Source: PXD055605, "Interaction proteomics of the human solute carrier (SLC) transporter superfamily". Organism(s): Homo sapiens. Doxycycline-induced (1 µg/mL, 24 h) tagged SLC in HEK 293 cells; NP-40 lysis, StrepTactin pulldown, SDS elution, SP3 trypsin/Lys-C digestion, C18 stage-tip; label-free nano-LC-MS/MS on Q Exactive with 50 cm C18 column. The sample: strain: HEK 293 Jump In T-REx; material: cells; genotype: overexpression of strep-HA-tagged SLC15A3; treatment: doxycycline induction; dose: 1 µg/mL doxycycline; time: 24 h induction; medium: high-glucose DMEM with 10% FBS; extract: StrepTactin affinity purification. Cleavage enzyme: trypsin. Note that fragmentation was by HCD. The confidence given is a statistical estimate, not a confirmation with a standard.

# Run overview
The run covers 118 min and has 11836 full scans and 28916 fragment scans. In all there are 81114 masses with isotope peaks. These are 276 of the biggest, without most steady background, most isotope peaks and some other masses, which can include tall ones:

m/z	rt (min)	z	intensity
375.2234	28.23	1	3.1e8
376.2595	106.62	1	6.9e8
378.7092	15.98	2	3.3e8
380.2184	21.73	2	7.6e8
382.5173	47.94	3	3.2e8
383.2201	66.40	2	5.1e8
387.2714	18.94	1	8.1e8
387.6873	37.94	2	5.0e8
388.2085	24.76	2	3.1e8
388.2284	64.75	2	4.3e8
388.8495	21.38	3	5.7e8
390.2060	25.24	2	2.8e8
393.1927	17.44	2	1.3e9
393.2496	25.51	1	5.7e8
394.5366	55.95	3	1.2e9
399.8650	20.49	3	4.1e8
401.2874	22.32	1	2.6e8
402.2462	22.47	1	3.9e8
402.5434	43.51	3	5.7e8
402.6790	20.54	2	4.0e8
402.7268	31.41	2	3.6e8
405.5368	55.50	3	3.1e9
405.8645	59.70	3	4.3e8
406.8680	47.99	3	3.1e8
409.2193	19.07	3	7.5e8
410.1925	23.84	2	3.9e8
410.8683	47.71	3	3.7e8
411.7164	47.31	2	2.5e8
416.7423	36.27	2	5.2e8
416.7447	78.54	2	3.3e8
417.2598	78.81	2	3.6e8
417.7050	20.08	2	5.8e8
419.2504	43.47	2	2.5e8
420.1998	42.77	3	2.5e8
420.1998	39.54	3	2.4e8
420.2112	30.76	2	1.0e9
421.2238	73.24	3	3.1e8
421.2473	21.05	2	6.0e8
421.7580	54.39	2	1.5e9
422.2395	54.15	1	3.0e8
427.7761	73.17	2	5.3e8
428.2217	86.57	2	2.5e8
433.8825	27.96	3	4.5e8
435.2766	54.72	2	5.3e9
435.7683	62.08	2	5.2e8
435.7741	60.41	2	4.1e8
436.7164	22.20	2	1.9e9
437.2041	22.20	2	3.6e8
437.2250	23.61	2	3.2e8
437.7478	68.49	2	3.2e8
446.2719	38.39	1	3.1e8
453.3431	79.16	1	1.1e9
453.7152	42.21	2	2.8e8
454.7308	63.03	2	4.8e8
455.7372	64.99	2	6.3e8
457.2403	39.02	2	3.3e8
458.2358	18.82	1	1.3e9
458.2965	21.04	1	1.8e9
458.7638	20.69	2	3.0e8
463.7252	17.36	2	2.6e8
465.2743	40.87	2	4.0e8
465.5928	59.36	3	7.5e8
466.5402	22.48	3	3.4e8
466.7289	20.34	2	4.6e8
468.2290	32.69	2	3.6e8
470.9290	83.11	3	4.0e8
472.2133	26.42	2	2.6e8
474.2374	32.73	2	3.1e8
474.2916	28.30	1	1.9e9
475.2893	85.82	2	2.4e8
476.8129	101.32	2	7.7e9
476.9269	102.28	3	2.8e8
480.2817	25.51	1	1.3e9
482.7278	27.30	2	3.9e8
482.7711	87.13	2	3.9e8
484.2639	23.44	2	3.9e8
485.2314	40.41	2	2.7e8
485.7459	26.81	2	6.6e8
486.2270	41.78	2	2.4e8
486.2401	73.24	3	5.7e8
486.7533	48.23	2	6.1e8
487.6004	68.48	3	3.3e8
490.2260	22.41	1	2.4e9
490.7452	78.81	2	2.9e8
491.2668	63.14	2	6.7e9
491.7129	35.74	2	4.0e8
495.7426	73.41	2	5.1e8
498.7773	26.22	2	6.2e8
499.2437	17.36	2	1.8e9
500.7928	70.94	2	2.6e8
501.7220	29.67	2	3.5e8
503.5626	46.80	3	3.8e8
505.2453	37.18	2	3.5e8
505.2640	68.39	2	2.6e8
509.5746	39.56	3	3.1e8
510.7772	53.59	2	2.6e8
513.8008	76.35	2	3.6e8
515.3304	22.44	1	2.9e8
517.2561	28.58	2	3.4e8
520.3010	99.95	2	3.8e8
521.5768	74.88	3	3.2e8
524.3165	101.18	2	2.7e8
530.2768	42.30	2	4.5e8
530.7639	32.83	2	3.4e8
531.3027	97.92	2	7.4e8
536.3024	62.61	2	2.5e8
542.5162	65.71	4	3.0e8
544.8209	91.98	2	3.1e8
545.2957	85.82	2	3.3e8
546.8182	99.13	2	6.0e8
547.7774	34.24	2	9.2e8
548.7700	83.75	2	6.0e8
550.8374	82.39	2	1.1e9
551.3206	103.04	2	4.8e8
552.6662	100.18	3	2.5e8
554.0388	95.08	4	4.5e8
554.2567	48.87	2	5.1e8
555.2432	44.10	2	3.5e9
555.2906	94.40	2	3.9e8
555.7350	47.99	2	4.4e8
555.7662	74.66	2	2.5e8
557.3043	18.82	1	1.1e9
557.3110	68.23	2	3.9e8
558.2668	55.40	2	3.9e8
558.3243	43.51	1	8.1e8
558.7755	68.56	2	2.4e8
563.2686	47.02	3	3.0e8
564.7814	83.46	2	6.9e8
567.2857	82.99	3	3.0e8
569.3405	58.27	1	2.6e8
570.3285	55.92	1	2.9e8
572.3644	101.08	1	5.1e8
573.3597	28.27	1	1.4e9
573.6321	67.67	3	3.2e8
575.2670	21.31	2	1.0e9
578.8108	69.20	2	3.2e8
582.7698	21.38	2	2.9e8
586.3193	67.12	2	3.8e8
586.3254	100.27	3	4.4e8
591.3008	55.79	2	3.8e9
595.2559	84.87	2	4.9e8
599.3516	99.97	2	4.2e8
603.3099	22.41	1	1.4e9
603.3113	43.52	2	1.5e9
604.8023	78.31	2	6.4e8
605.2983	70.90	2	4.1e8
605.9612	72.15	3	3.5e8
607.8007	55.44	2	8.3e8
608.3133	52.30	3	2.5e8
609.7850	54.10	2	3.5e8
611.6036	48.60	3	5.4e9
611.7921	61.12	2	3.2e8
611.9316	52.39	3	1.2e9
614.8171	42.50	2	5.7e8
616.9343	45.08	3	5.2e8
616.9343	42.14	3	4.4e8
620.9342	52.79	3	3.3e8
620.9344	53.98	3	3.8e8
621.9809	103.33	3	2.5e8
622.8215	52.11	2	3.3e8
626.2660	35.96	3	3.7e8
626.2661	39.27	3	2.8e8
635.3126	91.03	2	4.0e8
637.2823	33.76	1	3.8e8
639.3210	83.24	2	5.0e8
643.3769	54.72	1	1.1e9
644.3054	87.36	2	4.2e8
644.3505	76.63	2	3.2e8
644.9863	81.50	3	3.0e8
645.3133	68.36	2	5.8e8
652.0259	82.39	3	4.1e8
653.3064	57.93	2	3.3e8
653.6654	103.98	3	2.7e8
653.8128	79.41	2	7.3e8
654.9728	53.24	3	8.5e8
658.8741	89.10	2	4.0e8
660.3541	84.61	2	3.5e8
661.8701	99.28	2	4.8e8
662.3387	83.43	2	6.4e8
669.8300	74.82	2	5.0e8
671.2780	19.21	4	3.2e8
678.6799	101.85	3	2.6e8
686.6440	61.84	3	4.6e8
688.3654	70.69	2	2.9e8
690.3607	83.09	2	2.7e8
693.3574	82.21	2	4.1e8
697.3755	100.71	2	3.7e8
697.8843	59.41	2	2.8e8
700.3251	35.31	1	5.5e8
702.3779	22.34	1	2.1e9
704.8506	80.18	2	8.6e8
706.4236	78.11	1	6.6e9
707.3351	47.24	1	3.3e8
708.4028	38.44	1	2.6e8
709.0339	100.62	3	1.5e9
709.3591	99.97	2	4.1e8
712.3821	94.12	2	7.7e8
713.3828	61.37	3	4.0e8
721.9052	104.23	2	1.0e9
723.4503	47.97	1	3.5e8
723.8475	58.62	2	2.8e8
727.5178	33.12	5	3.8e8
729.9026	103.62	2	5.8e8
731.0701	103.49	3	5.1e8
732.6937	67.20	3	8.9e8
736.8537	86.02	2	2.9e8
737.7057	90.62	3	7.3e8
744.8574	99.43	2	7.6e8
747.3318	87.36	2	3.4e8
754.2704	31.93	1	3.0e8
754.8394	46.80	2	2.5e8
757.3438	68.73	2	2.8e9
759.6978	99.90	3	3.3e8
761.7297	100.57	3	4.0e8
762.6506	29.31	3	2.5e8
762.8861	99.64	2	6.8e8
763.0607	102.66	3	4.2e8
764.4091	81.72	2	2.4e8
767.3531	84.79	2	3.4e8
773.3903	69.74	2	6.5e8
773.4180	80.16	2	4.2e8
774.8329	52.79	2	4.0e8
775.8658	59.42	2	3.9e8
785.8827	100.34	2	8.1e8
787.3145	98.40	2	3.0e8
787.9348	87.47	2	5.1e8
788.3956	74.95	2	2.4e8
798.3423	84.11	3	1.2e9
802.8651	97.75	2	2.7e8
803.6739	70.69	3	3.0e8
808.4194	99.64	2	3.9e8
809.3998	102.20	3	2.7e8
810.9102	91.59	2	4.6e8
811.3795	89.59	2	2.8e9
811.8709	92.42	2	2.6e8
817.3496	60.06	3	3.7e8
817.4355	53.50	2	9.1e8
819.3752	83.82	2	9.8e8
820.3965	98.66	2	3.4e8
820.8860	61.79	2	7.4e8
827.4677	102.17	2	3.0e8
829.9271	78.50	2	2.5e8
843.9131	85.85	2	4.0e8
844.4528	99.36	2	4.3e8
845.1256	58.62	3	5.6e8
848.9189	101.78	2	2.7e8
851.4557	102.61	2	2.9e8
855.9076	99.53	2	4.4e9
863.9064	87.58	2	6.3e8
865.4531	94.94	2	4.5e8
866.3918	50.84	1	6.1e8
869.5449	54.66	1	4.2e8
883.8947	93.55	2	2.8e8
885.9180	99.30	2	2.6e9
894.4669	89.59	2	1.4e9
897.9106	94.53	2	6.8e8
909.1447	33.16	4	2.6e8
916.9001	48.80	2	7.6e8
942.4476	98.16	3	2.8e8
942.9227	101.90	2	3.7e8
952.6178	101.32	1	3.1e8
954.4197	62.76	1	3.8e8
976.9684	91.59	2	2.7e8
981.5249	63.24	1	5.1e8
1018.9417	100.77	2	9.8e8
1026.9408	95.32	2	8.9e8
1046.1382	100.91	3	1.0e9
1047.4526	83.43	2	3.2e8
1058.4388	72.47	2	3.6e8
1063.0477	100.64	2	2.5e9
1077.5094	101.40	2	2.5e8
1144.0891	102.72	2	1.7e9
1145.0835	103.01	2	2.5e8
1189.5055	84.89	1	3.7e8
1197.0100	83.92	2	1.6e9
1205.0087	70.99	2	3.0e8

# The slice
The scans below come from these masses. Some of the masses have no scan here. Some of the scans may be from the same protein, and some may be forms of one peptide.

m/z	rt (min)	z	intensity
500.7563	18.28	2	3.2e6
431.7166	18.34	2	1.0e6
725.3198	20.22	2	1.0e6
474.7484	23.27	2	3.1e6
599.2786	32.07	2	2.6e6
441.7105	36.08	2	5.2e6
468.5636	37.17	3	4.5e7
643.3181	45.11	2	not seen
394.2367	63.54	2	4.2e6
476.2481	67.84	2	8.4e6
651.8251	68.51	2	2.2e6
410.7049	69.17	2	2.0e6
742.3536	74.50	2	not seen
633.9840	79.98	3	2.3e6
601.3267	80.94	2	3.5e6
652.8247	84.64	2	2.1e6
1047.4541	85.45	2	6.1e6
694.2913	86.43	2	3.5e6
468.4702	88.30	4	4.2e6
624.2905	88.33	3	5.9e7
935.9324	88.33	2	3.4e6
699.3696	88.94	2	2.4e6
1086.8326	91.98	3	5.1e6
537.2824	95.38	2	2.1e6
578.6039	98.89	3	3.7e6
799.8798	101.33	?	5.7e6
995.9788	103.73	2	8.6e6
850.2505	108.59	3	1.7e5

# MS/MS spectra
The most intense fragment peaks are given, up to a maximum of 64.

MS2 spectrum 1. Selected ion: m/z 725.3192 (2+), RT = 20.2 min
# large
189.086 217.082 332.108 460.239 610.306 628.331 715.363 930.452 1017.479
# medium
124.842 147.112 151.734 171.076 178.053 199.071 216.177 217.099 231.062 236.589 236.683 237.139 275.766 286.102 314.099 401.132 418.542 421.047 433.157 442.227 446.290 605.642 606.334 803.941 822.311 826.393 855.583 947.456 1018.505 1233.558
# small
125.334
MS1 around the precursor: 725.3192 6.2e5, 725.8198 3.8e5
Fragment assignments: 147.112 = y(1) +K | 460.239 = y(4) +PSE | 628.331 = y(6) +PA | 715.363 = y(7) +S | 930.452 = y(9) +SQ | 1017.479 = y(10) +S | 1233.558 = y(12) +DT | 217.082 = b(2) +TD | 332.108 = b(3) +D | 433.157 = b(4) +T | 822.311 = b(8) | 442.227 = y(4)-18 | 826.393 = y(8)-17 | 199.071 = b(2)-18 | 314.099 = b(3)-18 | 189.086 = a(2) | 231.062 = int. DD
Sequence: TDDTSSQSPAPSEK (confident)
Source protein: Ski oncogene (SKI, P12755)

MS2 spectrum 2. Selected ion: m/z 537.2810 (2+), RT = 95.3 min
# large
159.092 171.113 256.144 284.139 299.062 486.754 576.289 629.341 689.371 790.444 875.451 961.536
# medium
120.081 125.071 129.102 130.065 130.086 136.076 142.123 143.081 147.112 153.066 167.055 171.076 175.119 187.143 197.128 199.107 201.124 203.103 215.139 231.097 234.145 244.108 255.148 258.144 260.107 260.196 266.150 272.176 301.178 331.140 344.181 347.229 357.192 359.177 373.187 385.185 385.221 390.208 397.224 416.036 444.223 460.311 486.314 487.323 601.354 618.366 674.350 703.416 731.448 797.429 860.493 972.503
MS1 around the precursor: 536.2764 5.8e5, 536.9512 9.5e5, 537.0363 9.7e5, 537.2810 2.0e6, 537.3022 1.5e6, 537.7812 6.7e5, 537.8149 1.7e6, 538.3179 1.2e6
Fragment assignments: 175.119 = y(1) +R | 390.208 = y(3) +NT | 576.289 = y(4) +W | 689.371 = y(5) +L | 875.451 = y(6) +W | 972.503 = y(7) +P | 486.754 = y(7)^2 | 199.107 = b(2) +TP | 385.185 = b(3) +W | 171.113 = a(2) | 357.192 = a(3) | 256.144 = int. PW-28 | 284.139 = int. PW | 397.224 = int. PWL | 159.092 = W immonium
Sequence: TPWLWNTR (confident)
Source protein: Ceramide synthase 6 (CERS6, Q6ZMG9)

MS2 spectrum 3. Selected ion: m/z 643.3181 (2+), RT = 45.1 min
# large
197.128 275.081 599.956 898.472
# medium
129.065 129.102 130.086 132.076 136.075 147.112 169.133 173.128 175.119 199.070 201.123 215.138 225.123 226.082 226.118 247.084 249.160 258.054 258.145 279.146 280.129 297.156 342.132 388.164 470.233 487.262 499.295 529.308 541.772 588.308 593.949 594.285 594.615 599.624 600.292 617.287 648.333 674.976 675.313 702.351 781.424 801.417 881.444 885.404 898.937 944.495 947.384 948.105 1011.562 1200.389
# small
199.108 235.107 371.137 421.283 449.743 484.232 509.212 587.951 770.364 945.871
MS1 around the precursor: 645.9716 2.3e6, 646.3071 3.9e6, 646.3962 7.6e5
Fragment assignments: 175.119 = y(1) +R | 487.262 = y(4) +PQS | 588.308 = y(5) +T | 702.351 = y(6) +N | 801.417 = y(7) +V | 898.472 = y(8) +P | 449.743 = y(8)^2 | 1011.562 = y(9) +L | 275.081 = b(2) +NC[Carbamidomethyl] | 388.164 = b(3) +L | 470.233 = y(4)-17 | 881.444 = y(8)-17 | 258.054 = b(2)-17 | 371.137 = b(3)-17 | 247.084 = a(2)
Sequence: NC[Carbamidomethyl]LPVNTPQSR (confident)
Source protein: Transmembrane protein 131-like (TMEM131L, A2VDJ0)

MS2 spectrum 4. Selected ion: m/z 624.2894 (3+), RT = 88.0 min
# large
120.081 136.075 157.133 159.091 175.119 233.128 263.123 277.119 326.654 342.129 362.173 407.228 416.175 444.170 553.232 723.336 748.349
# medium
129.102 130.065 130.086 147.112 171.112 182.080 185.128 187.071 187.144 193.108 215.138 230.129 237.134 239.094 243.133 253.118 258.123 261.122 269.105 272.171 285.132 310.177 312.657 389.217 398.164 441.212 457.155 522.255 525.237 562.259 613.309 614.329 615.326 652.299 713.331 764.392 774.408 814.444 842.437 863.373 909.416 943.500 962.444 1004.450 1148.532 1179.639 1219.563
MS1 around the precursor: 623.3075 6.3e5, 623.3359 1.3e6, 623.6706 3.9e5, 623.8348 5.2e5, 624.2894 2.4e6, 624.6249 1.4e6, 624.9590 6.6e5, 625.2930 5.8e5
Fragment assignments: 147.112 = y(1) +K | 310.177 = y(2) +Y | 407.228 = y(3) +P | 522.255 = y(4) +D | 748.349 = y(6) +PE | 863.373 = y(7) +D | 962.444 = y(8) +V | 1148.532 = y(9) +W | 1219.563 = y(10) +A | 269.105 = b(2) +HM | 416.175 = b(3) +F | 553.232 = b(4) +H | 277.119 = b(4)^2 | 652.299 = b(5) +V | 326.654 = b(5)^2 | 723.336 = b(6) +A | 362.173 = b(6)^2 | 909.416 = b(7) +W | 562.259 = b(9)^2 +VD | 129.102 = y(1)-18 | 130.086 = y(1)-17 | 389.217 = y(3)-18 | 253.118 = y(4)-17^2 | 398.164 = b(3)-18 | 525.237 = a(4) | 171.112 = int. VA | 230.129 = int. AW-28 | 233.128 = int. PY-28 | 237.134 = int. HV | 258.123 = int. AW | 261.122 = int. PY | 285.132 = int. FH | 342.129 = int. DPE | 457.155 = int. DPED | 120.081 = F immonium | 136.075 = Y immonium | 159.091 = W immonium
Sequence: HMFHVAWVDPEDPYK (confident)
Source protein: Acetyl-CoA carboxylase 1 (ACACA, Q13085)

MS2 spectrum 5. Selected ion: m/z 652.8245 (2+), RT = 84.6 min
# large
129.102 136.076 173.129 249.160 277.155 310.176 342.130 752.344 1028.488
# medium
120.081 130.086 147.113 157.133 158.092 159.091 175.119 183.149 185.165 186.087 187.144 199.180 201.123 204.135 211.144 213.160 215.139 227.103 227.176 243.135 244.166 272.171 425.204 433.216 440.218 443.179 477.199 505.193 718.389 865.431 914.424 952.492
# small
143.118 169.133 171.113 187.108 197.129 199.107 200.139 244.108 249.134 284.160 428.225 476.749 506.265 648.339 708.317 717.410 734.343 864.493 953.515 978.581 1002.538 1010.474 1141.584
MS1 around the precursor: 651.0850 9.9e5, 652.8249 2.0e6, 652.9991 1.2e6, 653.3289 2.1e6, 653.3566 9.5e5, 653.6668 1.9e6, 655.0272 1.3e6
Fragment assignments: 147.113 = y(1) +K | 310.176 = y(2) +Y | 425.204 = y(3) +D | 752.344 = y(6) +TPQ[Deamidated] | 865.431 = y(7) +L | 433.216 = y(7)^2 | 1028.488 = y(8) +Y | 1141.584 = y(9) +L | 277.155 = b(2) +YL | 440.218 = b(3) +Y | 129.102 = y(1)-18 | 130.086 = y(1)-17 | 734.343 = y(6)-18 | 1010.474 = y(8)-18 | 249.160 = a(2) | 171.113 = int. TP-28 | 187.144 = int. LT-28 | 197.129 = int. LT-18 | 199.107 = int. TP | 215.139 = int. LT | 227.103 = int. PQ[Deamidated] | 342.130 = int. PQ[Deamidated]D | 443.179 = int. TPQ[Deamidated]D | 505.193 = int. PQ[Deamidated]DY | 136.076 = Y immonium
Sequence: YLYLTPQ[Deamidated]DYK (probable)
Source protein: Acetyl-CoA carboxylase 1 (ACACA, Q13085)

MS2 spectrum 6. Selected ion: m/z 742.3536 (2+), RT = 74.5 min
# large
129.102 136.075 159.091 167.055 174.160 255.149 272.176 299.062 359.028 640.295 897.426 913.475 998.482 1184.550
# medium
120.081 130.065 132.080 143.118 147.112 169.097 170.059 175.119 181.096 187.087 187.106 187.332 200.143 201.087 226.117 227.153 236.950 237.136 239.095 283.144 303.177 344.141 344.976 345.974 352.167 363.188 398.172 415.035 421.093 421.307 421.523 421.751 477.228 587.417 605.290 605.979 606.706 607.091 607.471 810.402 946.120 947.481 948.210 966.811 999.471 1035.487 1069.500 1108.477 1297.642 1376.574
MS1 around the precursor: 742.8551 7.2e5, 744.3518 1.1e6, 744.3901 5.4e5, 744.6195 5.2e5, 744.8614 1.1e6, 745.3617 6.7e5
Fragment assignments: 147.112 = y(1) +K | 363.188 = y(3) +SE | 477.228 = y(4) +N | 640.295 = y(5) +Y | 810.402 = y(7) +GI | 897.426 = y(8) +S | 998.482 = y(9) +T | 1069.500 = y(10) +A | 1184.550 = y(11) +D | 1297.642 = y(12) +I | 129.102 = y(1)-18 | 272.176 = a(2) | 136.075 = Y immonium | 159.091 = W immonium
Sequence: WIDATSGIYNSEK (confident)
Source protein: LIM domain only protein 7 (LMO7, Q8WWI1)

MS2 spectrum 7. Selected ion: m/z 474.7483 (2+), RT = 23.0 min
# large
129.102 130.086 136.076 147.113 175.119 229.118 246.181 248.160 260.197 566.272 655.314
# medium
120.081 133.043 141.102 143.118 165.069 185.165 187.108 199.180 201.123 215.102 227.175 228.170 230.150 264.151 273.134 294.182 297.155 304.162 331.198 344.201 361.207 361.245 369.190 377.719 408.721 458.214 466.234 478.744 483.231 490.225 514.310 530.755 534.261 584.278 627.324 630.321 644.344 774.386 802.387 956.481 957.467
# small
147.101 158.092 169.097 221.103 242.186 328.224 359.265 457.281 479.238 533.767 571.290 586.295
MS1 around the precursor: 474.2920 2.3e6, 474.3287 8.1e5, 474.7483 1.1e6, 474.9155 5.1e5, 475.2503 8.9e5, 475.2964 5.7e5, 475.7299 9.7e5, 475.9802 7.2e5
Fragment assignments: 147.113 = y(1) +K | 294.182 = y(2) +F | 369.190 = b(3) +RPD | 483.231 = b(4) +N | 584.278 = b(5) +T | 655.314 = b(6) +A | 802.387 = b(7) +F | 129.102 = y(1)-18 | 130.086 = y(1)-17 | 774.386 = y(7)-18 | 566.272 = b(5)-18 | 627.324 = a(6) | 466.234 = precursor-17^2 | 120.081 = F immonium
Sequence: RPDNTAFK (confident)
Source protein: Cell cycle control protein 50A (TMEM30A, Q9NV96)

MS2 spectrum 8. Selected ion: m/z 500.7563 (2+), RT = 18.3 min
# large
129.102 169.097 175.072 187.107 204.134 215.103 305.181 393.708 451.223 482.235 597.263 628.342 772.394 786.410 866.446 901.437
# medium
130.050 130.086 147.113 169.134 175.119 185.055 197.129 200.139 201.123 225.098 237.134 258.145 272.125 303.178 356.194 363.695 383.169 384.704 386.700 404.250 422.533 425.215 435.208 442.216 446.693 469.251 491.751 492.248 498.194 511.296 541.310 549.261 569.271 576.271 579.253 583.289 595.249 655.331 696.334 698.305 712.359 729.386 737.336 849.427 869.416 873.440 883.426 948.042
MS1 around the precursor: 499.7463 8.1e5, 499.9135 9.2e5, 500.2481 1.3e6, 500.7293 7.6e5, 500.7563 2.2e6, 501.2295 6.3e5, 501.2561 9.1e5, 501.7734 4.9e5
Fragment assignments: 147.113 = y(1) +K | 204.134 = y(2) +G | 305.181 = y(3) +T | 404.250 = y(4) +V | 541.310 = y(5) +H | 628.342 = y(6) +S | 729.386 = y(7) +T | 786.410 = y(8) +G | 393.708 = y(8)^2 | 901.437 = y(9) +D | 451.223 = y(9)^2 | 215.103 = b(2) +VD | 272.125 = b(3) +G | 597.263 = b(6) +TSH | 696.334 = b(7) +V | 129.102 = y(1)-18 | 130.086 = y(1)-17 | 712.359 = y(7)-17 | 356.194 = y(7)-18^2 | 384.704 = y(8)-18^2 | 883.426 = y(9)-18 | 442.216 = y(9)-18^2 | 579.253 = b(6)-18 | 187.107 = a(2) | 569.271 = a(6) | 491.751 = precursor-18^2 | 492.248 = precursor-17^2 | 201.123 = int. VT | 225.098 = int. SH | 237.134 = int. HV | 258.145 = int. VTG | 383.169 = int. GTSH | 425.215 = int. TSHV
Sequence: VDGTSHVTGK (confident)
Source protein: Proteinase-activated receptor 2 (F2RL1, P55085)

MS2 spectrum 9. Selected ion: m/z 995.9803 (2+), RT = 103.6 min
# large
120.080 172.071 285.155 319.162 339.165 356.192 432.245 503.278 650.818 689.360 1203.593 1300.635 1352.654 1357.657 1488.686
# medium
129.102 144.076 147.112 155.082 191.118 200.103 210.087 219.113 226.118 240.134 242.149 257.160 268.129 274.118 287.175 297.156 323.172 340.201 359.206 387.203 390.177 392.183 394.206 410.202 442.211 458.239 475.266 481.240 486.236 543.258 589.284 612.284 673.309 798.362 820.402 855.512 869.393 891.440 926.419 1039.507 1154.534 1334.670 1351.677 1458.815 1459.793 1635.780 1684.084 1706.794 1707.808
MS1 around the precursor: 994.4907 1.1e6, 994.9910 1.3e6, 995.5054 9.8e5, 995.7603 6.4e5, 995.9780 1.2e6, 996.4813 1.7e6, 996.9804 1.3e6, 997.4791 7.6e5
Fragment assignments: 147.112 = y(1) +K | 319.162 = y(3) +GD | 432.245 = y(4) +L | 503.278 = y(5) +A | 689.360 = y(6) +W | 820.402 = y(7) +M | 891.440 = y(8) +A | 1203.593 = y(11) +PSQ | 1300.635 = y(12) +P | 650.818 = y(12)^2 | 1357.657 = y(13) +G | 1706.794 = y(16) +AFM | 172.071 = b(2) +NG | 285.155 = b(3) +I | 356.192 = b(4) +A | 1488.686 = b(14) | 129.102 = y(1)-18 | 268.129 = b(3)-17 | 339.165 = b(4)-17 | 486.236 = b(5)-17 | 673.309 = b(7)-18 | 1154.534 = b(12)-17 | 144.076 = a(2) | 257.160 = a(3) | 155.082 = int. GP | 191.118 = int. AF-28 | 200.103 = int. QA | 219.113 = int. AF | 242.149 = int. GIA | 410.202 = int. PPSQ | 481.240 = int. PPSQA | 612.284 = int. PPSQAM | 120.080 = F immonium | 1707.808 = y(16) 13C
Sequence: NGIAFMGPPSQAMWALGDK (confident)
Source protein: Acetyl-CoA carboxylase 1 (ACACA, Q13085)

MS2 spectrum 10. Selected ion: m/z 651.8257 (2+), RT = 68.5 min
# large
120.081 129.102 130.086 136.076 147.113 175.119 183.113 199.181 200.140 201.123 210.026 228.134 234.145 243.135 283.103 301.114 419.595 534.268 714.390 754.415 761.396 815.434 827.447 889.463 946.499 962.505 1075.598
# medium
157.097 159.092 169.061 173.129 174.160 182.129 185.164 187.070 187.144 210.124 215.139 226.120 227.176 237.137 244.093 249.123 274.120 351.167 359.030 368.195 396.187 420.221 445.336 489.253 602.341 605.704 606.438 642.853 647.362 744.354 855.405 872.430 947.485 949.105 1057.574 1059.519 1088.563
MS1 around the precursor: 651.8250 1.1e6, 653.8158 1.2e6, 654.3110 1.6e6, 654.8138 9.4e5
Fragment assignments: 147.113 = y(1) +K | 234.145 = y(2) +S | 420.221 = y(3) +W | 534.268 = y(4) +N | 761.396 = y(6) +NL | 889.463 = y(7) +Q | 187.070 = b(2) +EG | 301.114 = b(3) +N | 129.102 = y(1)-18 | 130.086 = y(1)-17 | 872.430 = y(7)-17 | 169.061 = b(2)-18 | 283.103 = b(3)-18 | 396.187 = b(4)-18 | 159.092 = W immonium
Sequence: EGNLQNLNWSK (confident)
Source protein: Transmembrane protein 131-like (TMEM131L, A2VDJ0)

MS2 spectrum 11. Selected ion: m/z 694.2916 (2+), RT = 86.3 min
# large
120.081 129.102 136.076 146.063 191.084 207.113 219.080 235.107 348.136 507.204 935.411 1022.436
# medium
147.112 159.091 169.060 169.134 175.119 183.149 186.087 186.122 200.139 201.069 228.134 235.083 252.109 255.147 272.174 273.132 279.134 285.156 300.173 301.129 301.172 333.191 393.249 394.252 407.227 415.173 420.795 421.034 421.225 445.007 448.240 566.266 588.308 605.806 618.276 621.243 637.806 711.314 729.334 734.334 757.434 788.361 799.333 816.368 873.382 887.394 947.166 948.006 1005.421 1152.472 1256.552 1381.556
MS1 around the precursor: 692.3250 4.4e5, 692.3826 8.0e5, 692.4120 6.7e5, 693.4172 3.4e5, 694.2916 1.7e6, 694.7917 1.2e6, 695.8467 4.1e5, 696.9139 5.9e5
Fragment assignments: 507.204 = y(4) | 621.243 = y(5) +N | 734.334 = y(6) +L | 935.411 = y(8) +SN | 1022.436 = y(9) +S | 1256.552 = y(11) +SF | 219.080 = b(2) +MS | 1005.421 = y(9)-17 | 1152.472 = y(10)-17 | 201.069 = b(2)-18 | 348.136 = b(3)-18 | 191.084 = a(2) | 415.173 = int. NHY | 120.081 = F immonium | 136.076 = Y immonium
Sequence: MSFSSNLNHYGM (confident)
Source protein: Acetyl-CoA carboxylase 1 (ACACA, Q13085)

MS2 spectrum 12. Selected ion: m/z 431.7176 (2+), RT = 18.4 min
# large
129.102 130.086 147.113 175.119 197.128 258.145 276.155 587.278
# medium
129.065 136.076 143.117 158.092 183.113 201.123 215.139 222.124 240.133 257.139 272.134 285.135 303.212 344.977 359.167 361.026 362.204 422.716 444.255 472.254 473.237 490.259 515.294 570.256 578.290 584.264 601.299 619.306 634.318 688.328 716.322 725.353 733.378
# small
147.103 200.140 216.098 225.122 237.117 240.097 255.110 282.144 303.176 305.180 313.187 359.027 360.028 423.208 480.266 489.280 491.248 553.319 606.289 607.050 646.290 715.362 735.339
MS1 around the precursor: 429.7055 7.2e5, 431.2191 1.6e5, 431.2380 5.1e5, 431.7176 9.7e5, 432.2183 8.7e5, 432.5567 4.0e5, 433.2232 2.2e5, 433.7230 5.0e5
Fragment assignments: 147.113 = y(1) +K | 276.155 = y(2) +E | 272.134 = b(2) +RD | 359.167 = b(3) +S | 472.254 = b(4) +I | 587.278 = b(5) +D | 716.322 = b(6) +E | 129.102 = y(1)-18 | 130.086 = y(1)-17 | 258.145 = y(2)-18 | 255.110 = b(2)-17 | 570.256 = b(5)-17 | 285.135 = b(5)-18^2 | 444.255 = a(4) | 688.328 = a(6) | 422.716 = precursor-18^2 | 423.208 = precursor-17^2 | 183.113 = int. SI-18 | 201.123 = int. SI
Sequence: RDSIDEK (probable)
Source protein: DnaJ homolog subfamily C member 16 (DNAJC16, Q9Y2G8)

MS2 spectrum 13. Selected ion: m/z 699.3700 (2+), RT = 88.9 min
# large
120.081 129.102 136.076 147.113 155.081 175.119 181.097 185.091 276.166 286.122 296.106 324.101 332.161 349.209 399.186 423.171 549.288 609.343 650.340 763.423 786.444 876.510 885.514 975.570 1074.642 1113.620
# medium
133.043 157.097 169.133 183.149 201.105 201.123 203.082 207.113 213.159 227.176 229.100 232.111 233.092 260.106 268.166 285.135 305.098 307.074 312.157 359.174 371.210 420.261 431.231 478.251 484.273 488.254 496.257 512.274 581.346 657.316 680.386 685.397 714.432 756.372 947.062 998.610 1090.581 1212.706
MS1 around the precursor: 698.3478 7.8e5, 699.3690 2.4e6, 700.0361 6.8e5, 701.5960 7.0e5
Fragment assignments: 147.113 = y(1) +K | 349.209 = y(3) +TT | 478.251 = y(4) +E | 549.288 = y(5) +A | 650.340 = y(6) +T | 763.423 = y(7) +L | 876.510 = y(8) +L | 975.570 = y(9) +V | 1074.642 = y(10) +V | 324.101 = b(2) +YC[Carbamidomethyl] | 423.171 = b(3) +V | 129.102 = y(1)-18 | 296.106 = a(2) | 359.174 = int. C[Carbamidomethyl]VV | 133.043 = C(cam) immonium | 136.076 = Y immonium
Sequence: YC[Carbamidomethyl]VVLLTAETTK (confident)
Source protein: DnaJ homolog subfamily C member 16 (DNAJC16, Q9Y2G8)

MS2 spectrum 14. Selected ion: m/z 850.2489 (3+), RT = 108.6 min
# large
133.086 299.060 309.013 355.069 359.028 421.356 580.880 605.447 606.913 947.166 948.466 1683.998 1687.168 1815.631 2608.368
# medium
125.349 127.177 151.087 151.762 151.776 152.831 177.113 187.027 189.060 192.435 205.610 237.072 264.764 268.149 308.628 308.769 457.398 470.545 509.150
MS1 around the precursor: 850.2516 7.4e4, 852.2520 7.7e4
Fragment assignments: -
Sequence: not identified

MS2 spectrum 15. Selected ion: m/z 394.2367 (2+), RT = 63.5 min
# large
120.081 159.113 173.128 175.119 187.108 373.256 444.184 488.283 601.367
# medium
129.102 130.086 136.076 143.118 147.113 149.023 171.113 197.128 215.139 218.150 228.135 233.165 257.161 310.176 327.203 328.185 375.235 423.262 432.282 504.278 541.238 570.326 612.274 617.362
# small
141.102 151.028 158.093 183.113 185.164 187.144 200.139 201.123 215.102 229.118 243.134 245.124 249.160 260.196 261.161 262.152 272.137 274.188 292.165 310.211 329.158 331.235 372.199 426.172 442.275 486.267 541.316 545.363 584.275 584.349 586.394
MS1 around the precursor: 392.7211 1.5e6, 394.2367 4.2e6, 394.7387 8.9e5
Fragment assignments: 147.113 = y(1) +K | 260.196 = y(2) +L | 488.283 = y(4) +NN | 601.367 = y(5) +L | 187.108 = b(2) +SV | 129.102 = y(1)-18 | 130.086 = y(1)-17 | 159.113 = a(2) | 327.203 = int. VLN
Sequence: SVLNNLK (probable)
Source protein: General transcription factor IIE subunit 1 (GTF2E1, P29083)

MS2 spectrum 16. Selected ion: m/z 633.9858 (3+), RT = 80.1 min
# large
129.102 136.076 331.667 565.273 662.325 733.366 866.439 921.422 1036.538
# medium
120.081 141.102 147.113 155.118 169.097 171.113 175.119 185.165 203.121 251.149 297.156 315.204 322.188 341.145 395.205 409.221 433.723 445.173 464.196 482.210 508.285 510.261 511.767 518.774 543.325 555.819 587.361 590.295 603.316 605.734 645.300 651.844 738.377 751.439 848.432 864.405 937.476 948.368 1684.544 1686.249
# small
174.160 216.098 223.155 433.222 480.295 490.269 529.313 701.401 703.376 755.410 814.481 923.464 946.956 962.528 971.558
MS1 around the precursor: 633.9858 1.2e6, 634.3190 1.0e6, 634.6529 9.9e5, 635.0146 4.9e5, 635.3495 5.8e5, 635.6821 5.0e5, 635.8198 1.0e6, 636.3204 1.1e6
Fragment assignments: 175.119 = y(1) +R | 322.188 = y(2) +F | 565.273 = y(5) +GGE | 662.325 = y(6) +P | 331.667 = y(6)^2 | 733.366 = y(7) +A | 864.405 = y(8) +M | 921.422 = y(9) +G | 395.205 = b(4) | 508.285 = b(5) +I | 738.377 = b(7) +TE | 866.439 = b(8) +Q | 433.723 = b(8)^2 | 490.269 = b(9)^2 +L | 1036.538 = b(10) +G | 518.774 = b(10)^2 | 433.222 = y(3)-18 | 645.300 = y(6)-17 | 169.097 = b(2)-18 | 848.432 = b(8)-18 | 510.261 = b(10)-17^2 | 480.295 = a(5) | 171.113 = int. LG | 223.155 = int. HI-28 | 251.149 = int. HI | 341.145 = int. PGGE | 409.221 = int. SAHI | 120.081 = F immonium
Sequence: VSAHITEQLGMAPGGEFR (confident)
Source protein: TraB domain-containing protein (TRABD, Q9H4I3)

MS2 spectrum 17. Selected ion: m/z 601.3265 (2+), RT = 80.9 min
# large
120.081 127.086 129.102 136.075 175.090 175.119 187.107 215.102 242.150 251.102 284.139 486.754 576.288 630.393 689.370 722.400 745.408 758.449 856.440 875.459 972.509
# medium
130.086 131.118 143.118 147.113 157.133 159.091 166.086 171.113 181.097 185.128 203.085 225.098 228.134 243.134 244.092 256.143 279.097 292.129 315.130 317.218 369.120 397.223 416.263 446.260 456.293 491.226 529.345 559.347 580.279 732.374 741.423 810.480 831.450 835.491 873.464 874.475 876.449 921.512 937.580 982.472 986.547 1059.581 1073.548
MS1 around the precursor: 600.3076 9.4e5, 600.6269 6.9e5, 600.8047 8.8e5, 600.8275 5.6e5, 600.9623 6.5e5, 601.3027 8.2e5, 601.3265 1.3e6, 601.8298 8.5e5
Relative to scan 2, the neutral mass is about 128.09 Da heavier. The peaks in common include that scan's y(1), y(4), y(5), y(6), y(7) and y(7)^2.
Fragment assignments: 175.119 = y(1) +R | 576.288 = y(4) +WNT | 689.370 = y(5) +L | 875.459 = y(6) +W | 972.509 = y(7) +P | 486.754 = y(7)^2 | 1073.548 = y(8) +T | 397.223 = int. PWL | 159.091 = W immonium
Sequence: KTPWLWNTR (confident)
Source protein: Ceramide synthase 6 (CERS6, Q6ZMG9)
Apparently also in the isolation window: DVLQGELEAVK (2+, m/z 600.83): 147.113 = y(1) | 215.102 = b(2) | 317.218 = y(3) | 446.260 = y(4) | 559.347 = y(5) | 745.408 = y(7) | 873.464 = y(8) | 986.547 = y(9)

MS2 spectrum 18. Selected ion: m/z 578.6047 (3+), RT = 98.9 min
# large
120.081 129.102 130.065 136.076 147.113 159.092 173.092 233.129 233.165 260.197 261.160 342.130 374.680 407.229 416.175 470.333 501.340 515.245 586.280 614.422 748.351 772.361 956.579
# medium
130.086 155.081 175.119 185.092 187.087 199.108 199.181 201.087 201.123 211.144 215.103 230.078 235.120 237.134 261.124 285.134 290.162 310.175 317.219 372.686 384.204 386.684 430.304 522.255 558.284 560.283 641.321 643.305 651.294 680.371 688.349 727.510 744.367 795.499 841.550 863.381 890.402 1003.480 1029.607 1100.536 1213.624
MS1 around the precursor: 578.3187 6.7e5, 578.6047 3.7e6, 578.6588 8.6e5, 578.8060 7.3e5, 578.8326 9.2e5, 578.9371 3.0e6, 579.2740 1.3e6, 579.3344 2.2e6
Against scan 4, the neutral mass is about 137.05 Da lighter. The peaks in common include scan 4's y(1), y(2), y(3), y(4), y(6) and y(7). Moved by the same mass: scan 4's b(4) to 416.175 (b(3) here), b(5) to 515.245 (b(4) here), b(6) to 586.280 (b(5) here), b(7) to 772.361 (b(6) here).
Fragment assignments: 147.113 = y(1) +K | 310.175 = y(2) +Y | 407.229 = y(3) +P | 522.255 = y(4) +D | 651.294 = y(5) +E | 748.351 = y(6) +P | 374.680 = y(6)^2 | 863.381 = y(7) +D | 416.175 = b(3) +MFH | 515.245 = b(4) +V | 586.280 = b(5) +A | 772.361 = b(6) +W | 386.684 = b(6)^2 | 129.102 = y(1)-18 | 130.086 = y(1)-17 | 558.284 = a(5) | 744.367 = a(6) | 215.103 = int. VD | 233.129 = int. PY-28 | 237.134 = int. HV | 261.124 = int. PY | 285.134 = int. FH | 342.130 = int. DPE | 384.204 = int. FHV | 120.081 = F immonium | 136.076 = Y immonium | 159.092 = W immonium
Sequence: MFHVAWVDPEDPYK (confident)
Source protein: Acetyl-CoA carboxylase 1 (ACACA, Q13085)

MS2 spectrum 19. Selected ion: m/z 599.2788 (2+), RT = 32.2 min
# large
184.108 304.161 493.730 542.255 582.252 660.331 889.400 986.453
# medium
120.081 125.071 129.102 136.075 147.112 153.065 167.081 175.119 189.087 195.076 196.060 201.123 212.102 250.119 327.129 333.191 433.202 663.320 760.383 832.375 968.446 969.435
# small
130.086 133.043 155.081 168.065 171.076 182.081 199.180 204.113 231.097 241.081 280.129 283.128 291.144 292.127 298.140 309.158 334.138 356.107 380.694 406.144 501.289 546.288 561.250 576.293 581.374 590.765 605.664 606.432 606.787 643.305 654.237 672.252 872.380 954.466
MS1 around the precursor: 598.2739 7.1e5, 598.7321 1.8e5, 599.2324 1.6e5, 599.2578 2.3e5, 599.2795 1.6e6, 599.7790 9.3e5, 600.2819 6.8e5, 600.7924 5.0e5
Fragment assignments: 175.119 = y(1) +R | 304.161 = y(2) +E | 433.202 = y(3) +E | 546.288 = y(4) +L | 660.331 = y(5) +N | 832.375 = y(7) +GD | 889.400 = y(8) +G | 986.453 = y(9) +P | 493.730 = y(9)^2 | 542.255 = y(10)^2 +P | 212.102 = b(2) +NP | 309.158 = b(3) +P | 643.305 = y(5)-17 | 872.380 = y(8)-17 | 968.446 = y(9)-18 | 195.076 = b(2)-17 | 291.144 = b(3)-18 | 292.127 = b(3)-17 | 184.108 = a(2) | 590.765 = precursor-17^2 | 155.081 = int. PG | 327.129 = int. PGGD
Sequence: NPPGGDNLEER (confident)
Source protein: Cell cycle control protein 50A (TMEM30A, Q9NV96)

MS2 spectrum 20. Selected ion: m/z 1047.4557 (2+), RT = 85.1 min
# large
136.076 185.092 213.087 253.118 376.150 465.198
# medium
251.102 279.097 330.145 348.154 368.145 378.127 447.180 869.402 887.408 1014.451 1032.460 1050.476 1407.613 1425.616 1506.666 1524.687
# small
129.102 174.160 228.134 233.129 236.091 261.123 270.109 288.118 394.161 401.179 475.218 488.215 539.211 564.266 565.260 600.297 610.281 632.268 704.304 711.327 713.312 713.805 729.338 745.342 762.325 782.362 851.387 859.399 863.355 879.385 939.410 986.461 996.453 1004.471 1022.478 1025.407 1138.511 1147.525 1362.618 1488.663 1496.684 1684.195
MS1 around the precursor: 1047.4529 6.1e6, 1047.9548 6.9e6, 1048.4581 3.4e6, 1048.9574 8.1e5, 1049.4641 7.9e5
Fragment assignments: -
Sequence: no confident match

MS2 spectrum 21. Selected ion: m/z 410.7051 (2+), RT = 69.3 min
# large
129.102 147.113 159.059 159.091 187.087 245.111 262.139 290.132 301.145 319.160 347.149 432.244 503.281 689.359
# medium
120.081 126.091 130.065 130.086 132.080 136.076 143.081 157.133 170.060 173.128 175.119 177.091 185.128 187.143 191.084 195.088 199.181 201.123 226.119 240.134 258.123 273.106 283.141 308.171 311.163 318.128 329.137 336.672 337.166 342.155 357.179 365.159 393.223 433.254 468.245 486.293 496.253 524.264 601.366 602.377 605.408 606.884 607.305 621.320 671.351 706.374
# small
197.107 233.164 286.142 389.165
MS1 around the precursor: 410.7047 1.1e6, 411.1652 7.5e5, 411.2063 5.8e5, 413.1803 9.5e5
Compared with scan 9, this peptide measures about 1170.55 Da lighter. Recurring here: that scan's y(1), y(3), y(4), y(5) and y(6). Shifted by that mass: scan 9's b(14) to 318.128 (b(2) here).
Fragment assignments: 147.113 = y(1) +K | 262.139 = y(2) +D | 319.160 = y(3) +G | 432.244 = y(4) +L | 503.281 = y(5) +A | 689.359 = y(6) +W | 318.128 = b(2) +MW | 389.165 = b(3) +A | 129.102 = y(1)-18 | 130.086 = y(1)-17 | 245.111 = y(2)-17 | 671.351 = y(6)-18 | 336.672 = y(6)-17^2 | 290.132 = a(2) | 157.133 = int. AL-28 | 185.128 = int. AL | 258.123 = int. WA | 286.142 = int. LGD | 357.179 = int. ALGD | 159.091 = W immonium
Sequence: MWALGDK (confident)
Source protein: Acetyl-CoA carboxylase 1 (ACACA, Q13085) (or a close relative)

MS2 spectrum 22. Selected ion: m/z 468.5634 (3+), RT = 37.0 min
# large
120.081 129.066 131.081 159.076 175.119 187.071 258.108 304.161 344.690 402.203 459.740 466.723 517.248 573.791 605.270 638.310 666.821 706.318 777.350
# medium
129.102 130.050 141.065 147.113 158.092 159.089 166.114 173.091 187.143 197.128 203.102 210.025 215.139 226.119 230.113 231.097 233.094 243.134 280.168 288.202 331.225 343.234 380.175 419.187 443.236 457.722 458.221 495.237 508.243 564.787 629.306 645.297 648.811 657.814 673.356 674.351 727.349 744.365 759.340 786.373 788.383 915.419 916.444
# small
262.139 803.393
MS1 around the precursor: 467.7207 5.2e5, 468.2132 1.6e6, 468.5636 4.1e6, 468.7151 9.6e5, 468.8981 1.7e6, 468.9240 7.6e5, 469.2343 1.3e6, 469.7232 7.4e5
Fragment assignments: -
Sequence: no peptide assigned

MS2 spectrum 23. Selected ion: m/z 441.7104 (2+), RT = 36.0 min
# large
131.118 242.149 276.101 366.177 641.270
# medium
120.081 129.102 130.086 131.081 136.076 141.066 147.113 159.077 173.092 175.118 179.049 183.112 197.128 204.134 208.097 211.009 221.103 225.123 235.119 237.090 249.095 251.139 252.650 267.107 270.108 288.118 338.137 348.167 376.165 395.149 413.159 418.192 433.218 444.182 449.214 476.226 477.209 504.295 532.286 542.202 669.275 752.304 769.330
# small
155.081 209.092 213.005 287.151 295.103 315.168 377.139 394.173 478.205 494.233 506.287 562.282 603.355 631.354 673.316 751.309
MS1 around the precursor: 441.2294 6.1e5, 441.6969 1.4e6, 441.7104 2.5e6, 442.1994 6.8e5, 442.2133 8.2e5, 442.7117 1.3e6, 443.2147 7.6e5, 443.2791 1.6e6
Fragment assignments: 179.049 = y(1) +C[Carbamidomethyl] | 276.101 = y(2) +P | 413.159 = y(3) +H | 542.202 = y(4) +E | 641.270 = y(5) +V | 769.330 = y(6) +Q | 242.149 = b(2) +LQ | 395.149 = y(3)-18 | 752.304 = y(6)-17 | 376.165 = y(6)-18^2 | 225.123 = b(2)-17 | 348.167 = int. VEH-18 | 366.177 = int. VEH | 494.233 = int. QVEH
Sequence: LQVEHPC[Carbamidomethyl] (confident)
Source protein: Acetyl-CoA carboxylase 1 (ACACA, Q13085) (or a close relative)

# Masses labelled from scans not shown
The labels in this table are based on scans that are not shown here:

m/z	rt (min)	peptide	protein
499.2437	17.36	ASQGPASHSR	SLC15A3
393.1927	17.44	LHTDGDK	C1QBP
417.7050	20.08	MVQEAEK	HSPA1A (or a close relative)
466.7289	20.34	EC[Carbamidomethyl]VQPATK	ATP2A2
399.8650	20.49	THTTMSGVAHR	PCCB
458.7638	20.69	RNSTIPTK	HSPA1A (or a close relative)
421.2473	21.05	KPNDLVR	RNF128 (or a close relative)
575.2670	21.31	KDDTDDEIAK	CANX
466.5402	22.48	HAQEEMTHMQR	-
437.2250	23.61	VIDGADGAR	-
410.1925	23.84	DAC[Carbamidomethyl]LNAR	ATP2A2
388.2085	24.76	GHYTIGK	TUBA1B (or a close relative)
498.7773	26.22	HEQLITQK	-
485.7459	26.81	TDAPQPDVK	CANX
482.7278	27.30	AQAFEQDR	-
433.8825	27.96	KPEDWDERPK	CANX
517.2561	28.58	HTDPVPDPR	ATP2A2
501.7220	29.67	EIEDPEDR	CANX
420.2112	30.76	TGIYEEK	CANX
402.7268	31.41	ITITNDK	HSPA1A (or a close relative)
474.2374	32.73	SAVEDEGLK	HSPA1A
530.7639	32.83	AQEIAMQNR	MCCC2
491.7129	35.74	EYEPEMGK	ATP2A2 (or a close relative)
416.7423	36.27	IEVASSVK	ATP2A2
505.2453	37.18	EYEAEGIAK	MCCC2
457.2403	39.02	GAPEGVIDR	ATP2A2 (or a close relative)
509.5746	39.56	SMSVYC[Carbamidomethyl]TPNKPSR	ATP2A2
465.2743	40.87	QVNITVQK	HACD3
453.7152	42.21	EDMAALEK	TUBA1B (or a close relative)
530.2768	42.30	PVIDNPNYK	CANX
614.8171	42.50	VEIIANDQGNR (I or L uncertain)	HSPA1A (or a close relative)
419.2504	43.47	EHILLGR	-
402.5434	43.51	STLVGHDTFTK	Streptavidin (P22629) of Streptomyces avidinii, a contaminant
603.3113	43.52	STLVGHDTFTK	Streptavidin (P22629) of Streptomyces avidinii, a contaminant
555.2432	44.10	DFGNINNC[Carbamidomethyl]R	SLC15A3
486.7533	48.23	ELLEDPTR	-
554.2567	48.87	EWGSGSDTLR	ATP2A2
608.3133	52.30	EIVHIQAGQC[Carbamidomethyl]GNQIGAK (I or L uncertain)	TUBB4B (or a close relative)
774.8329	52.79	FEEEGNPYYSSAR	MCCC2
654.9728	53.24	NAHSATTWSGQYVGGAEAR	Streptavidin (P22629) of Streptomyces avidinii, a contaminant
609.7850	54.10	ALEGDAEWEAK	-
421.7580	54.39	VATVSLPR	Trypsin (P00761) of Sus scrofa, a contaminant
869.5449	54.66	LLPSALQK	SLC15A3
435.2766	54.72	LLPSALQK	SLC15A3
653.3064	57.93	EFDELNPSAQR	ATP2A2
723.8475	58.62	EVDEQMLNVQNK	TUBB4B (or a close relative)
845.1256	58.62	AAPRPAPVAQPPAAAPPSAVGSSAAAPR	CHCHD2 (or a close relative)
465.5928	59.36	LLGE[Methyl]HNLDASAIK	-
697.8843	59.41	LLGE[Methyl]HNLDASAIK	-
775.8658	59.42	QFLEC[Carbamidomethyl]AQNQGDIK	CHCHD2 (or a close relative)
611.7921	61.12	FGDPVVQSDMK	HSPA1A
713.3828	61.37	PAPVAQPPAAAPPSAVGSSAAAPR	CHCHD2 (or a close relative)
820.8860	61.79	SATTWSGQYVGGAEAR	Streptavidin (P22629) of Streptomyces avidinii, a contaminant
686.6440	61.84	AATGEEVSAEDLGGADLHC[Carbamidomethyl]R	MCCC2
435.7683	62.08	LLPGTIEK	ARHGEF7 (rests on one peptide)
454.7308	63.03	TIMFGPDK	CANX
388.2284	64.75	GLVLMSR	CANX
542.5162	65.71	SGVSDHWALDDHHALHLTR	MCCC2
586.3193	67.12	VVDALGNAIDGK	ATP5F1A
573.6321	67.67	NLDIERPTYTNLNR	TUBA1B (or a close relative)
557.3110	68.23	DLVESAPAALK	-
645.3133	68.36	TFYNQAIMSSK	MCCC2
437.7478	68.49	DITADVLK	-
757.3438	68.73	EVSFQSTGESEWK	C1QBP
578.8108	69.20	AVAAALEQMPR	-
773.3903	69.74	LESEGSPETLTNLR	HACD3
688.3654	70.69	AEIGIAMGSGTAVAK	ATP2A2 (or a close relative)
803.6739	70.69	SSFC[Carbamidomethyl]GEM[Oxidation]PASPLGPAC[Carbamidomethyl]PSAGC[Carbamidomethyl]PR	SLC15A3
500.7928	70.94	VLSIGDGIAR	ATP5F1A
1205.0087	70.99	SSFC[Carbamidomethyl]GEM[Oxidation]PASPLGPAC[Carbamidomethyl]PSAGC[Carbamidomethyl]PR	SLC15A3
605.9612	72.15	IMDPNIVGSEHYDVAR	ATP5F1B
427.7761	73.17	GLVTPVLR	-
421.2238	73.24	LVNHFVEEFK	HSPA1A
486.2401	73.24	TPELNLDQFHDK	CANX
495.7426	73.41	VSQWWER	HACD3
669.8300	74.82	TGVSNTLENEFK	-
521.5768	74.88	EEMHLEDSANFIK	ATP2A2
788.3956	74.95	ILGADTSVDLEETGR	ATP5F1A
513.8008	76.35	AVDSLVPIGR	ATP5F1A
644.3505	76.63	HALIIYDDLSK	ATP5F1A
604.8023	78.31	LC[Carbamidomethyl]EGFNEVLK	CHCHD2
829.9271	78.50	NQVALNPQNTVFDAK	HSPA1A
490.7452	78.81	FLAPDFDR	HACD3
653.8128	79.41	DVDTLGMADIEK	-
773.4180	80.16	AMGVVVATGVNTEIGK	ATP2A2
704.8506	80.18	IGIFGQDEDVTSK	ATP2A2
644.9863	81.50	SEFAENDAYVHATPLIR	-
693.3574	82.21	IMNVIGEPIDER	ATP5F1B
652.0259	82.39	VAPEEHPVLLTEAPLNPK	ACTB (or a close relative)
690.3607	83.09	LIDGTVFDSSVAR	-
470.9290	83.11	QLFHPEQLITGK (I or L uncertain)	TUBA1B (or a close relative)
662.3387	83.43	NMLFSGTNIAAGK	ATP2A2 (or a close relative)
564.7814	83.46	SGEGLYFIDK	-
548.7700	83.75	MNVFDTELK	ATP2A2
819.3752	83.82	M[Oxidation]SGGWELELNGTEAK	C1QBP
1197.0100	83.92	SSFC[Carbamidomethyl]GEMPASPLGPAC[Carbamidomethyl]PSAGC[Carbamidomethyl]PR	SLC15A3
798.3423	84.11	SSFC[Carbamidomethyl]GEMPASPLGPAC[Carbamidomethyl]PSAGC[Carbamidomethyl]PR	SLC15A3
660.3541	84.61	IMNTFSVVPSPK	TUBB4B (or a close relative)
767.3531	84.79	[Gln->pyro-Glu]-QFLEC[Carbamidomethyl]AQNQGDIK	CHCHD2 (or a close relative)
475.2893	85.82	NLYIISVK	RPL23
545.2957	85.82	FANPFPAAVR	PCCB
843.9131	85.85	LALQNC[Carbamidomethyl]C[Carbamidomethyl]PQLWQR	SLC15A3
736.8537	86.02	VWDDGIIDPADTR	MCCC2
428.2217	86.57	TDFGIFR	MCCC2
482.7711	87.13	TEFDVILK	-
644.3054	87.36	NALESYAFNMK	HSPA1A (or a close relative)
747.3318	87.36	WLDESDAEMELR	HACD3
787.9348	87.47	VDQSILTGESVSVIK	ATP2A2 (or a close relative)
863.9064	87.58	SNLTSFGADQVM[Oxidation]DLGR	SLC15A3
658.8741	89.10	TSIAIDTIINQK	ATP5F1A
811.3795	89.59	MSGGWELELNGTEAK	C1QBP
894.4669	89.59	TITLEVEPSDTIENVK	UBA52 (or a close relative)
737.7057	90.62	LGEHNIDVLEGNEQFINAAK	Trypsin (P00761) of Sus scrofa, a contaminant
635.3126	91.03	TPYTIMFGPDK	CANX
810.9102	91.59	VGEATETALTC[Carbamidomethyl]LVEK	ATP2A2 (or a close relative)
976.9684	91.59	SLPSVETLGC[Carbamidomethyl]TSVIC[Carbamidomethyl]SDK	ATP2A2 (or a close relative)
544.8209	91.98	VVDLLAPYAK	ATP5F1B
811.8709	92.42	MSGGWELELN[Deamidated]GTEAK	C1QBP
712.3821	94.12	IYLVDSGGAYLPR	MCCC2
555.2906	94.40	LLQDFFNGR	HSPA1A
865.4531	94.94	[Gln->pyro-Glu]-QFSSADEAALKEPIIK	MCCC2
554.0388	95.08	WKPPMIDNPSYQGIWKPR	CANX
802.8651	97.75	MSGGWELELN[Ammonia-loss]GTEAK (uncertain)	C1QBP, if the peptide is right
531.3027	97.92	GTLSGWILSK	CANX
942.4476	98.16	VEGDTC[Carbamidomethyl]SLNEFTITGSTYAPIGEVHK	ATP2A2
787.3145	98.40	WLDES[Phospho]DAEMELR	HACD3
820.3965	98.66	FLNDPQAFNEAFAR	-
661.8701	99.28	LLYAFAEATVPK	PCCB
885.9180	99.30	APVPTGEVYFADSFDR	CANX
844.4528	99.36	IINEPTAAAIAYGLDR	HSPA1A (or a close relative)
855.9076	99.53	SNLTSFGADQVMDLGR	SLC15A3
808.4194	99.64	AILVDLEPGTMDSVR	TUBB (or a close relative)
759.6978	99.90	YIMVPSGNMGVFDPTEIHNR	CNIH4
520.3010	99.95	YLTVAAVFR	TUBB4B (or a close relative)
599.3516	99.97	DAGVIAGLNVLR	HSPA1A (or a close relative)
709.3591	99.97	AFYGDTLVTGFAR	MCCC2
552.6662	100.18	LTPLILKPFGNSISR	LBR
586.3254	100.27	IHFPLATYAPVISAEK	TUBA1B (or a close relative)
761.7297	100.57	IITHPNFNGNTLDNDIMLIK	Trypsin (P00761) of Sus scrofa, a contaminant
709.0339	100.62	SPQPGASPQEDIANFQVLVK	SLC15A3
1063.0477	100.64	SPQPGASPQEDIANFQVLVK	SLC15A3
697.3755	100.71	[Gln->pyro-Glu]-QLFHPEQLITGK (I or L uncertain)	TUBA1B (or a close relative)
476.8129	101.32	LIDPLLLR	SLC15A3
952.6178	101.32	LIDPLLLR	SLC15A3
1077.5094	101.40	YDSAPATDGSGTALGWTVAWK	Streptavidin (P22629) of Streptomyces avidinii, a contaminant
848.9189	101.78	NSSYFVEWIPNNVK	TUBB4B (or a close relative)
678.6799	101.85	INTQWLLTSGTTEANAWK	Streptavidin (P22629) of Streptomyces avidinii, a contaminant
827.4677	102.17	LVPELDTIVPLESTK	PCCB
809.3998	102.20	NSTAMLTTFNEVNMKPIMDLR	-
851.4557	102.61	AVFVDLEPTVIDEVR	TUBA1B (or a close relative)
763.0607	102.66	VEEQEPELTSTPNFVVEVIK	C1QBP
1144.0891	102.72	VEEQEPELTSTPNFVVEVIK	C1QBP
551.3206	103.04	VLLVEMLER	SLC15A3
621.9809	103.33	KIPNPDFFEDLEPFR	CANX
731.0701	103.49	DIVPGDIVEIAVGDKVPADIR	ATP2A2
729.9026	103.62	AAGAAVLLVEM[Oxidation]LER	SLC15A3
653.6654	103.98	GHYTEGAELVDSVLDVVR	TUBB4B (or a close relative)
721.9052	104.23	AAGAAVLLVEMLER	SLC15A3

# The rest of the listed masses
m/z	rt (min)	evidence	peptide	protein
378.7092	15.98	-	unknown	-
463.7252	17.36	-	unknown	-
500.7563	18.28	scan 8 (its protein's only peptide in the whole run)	VDGTSHVTGK	F2RL1 (rests on one peptide)
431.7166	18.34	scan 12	RDSIDEK	DNAJC16
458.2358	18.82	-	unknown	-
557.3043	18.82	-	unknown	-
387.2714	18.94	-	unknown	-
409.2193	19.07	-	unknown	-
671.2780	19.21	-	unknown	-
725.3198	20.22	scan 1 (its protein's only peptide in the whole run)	TDDTSSQSPAPSEK	SKI (rests on one peptide)
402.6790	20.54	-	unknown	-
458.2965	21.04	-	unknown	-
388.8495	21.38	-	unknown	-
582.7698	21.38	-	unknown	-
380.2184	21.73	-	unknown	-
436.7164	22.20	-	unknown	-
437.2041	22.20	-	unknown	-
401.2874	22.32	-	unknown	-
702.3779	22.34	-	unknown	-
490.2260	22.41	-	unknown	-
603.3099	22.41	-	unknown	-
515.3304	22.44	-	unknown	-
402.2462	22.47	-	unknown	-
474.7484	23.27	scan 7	RPDNTAFK	TMEM30A
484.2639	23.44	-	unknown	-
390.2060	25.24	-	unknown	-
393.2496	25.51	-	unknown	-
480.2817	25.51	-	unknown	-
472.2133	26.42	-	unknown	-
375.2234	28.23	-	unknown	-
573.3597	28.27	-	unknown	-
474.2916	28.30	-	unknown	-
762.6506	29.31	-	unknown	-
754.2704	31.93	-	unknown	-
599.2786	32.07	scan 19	NPPGGDNLEER	TMEM30A
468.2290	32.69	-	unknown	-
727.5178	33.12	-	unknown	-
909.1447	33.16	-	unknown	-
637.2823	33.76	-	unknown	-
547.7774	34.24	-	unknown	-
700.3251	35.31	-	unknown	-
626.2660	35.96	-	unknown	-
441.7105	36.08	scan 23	LQVEHPC[Carbamidomethyl]	ACACA (or a close relative)
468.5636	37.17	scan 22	unknown	-
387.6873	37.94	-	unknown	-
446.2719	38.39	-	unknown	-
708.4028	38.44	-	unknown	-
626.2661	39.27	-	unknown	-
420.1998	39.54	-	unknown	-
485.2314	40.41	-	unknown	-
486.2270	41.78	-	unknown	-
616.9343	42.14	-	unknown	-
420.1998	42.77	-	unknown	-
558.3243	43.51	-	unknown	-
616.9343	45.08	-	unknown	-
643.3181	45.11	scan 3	NC[Carbamidomethyl]LPVNTPQSR	TMEM131L
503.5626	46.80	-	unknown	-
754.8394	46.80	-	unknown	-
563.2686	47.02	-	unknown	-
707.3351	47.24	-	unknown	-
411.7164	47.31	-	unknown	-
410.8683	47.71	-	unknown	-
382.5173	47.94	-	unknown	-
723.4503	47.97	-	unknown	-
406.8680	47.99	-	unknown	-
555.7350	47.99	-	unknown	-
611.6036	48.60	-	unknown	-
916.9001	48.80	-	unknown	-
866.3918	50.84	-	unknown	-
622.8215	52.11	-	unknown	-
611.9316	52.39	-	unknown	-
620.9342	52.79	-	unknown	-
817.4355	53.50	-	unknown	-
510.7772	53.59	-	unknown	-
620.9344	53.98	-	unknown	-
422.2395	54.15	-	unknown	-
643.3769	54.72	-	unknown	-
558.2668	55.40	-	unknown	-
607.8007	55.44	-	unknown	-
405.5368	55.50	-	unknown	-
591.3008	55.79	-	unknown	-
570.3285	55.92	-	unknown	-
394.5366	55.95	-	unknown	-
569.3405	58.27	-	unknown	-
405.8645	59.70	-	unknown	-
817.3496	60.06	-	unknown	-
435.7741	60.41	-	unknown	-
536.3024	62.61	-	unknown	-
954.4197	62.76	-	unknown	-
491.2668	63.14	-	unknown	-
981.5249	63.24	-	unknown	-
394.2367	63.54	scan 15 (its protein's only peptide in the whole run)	SVLNNLK	GTF2E1 (rests on one peptide)
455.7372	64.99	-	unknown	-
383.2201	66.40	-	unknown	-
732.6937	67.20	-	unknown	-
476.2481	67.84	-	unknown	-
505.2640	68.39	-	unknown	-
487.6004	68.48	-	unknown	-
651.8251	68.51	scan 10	EGNLQNLNWSK	TMEM131L
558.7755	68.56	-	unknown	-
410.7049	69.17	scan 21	MWALGDK	ACACA (or a close relative)
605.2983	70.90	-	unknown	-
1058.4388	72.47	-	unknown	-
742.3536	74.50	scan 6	WIDATSGIYNSEK	LMO7
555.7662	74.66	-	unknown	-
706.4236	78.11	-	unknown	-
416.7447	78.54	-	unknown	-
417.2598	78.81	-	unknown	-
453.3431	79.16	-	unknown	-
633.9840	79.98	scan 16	VSAHITEQLGMAPGGEFR	TRABD
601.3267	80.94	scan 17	KTPWLWNTR	CERS6
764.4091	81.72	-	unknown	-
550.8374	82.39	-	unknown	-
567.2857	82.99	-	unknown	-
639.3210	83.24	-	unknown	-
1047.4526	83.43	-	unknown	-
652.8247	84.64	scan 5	YLYLTPQ[Deamidated]DYK	ACACA
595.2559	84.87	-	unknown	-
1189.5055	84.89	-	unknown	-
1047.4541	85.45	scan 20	unknown	-
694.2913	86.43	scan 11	MSFSSNLNHYGM	ACACA
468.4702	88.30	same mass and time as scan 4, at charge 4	HMFHVAWVDPEDPYK	ACACA
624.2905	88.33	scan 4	HMFHVAWVDPEDPYK	ACACA
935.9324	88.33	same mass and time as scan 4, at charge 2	HMFHVAWVDPEDPYK	ACACA
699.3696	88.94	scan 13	YC[Carbamidomethyl]VVLLTAETTK	DNAJC16
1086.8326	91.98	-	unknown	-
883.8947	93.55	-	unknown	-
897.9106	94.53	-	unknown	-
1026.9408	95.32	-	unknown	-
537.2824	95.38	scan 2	TPWLWNTR	CERS6
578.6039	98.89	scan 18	MFHVAWVDPEDPYK	ACACA
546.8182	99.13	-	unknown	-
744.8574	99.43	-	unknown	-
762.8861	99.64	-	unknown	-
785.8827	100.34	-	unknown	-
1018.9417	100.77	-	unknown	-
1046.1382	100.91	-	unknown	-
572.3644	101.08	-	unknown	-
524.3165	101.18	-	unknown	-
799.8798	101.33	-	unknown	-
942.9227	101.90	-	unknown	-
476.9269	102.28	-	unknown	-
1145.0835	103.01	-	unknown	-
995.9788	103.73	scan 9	NGIAFMGPPSQAMWALGDK	ACACA
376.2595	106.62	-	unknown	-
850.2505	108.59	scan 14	unknown	-

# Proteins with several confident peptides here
- Scans 2 and 17: 2 peptides of Ceramide synthase 6 (CERS6, Q6ZMG9). These scans cover residues 155-163 of its 384 residues.
- Scans 3 and 10: 2 peptides of Transmembrane protein 131-like (TMEM131L, A2VDJ0). These scans cover residues 949-959 and 1203-1213 of its 1609 residues.
- Scans 4, 5, 9, 11, 18, 21 and 23: 7 peptides of Acetyl-CoA carboxylase 1 (ACACA, Q13085). These scans cover residues 225-243, 442-448, 1200-1211, 1732-1746 and 1750-1759 of its 2346 residues. 2 of the peptides could also come from a close relative.
- Scans 7 and 19: 2 peptides of Cell cycle control protein 50A (TMEM30A, Q9NV96). These scans cover residues 27-34 and 216-226 of its 361 residues.
- Scans 12 and 13: 2 peptides of DnaJ homolog subfamily C member 16 (DNAJC16, Q9Y2G8). These scans cover residues 135-141 and 386-397 of its 782 residues.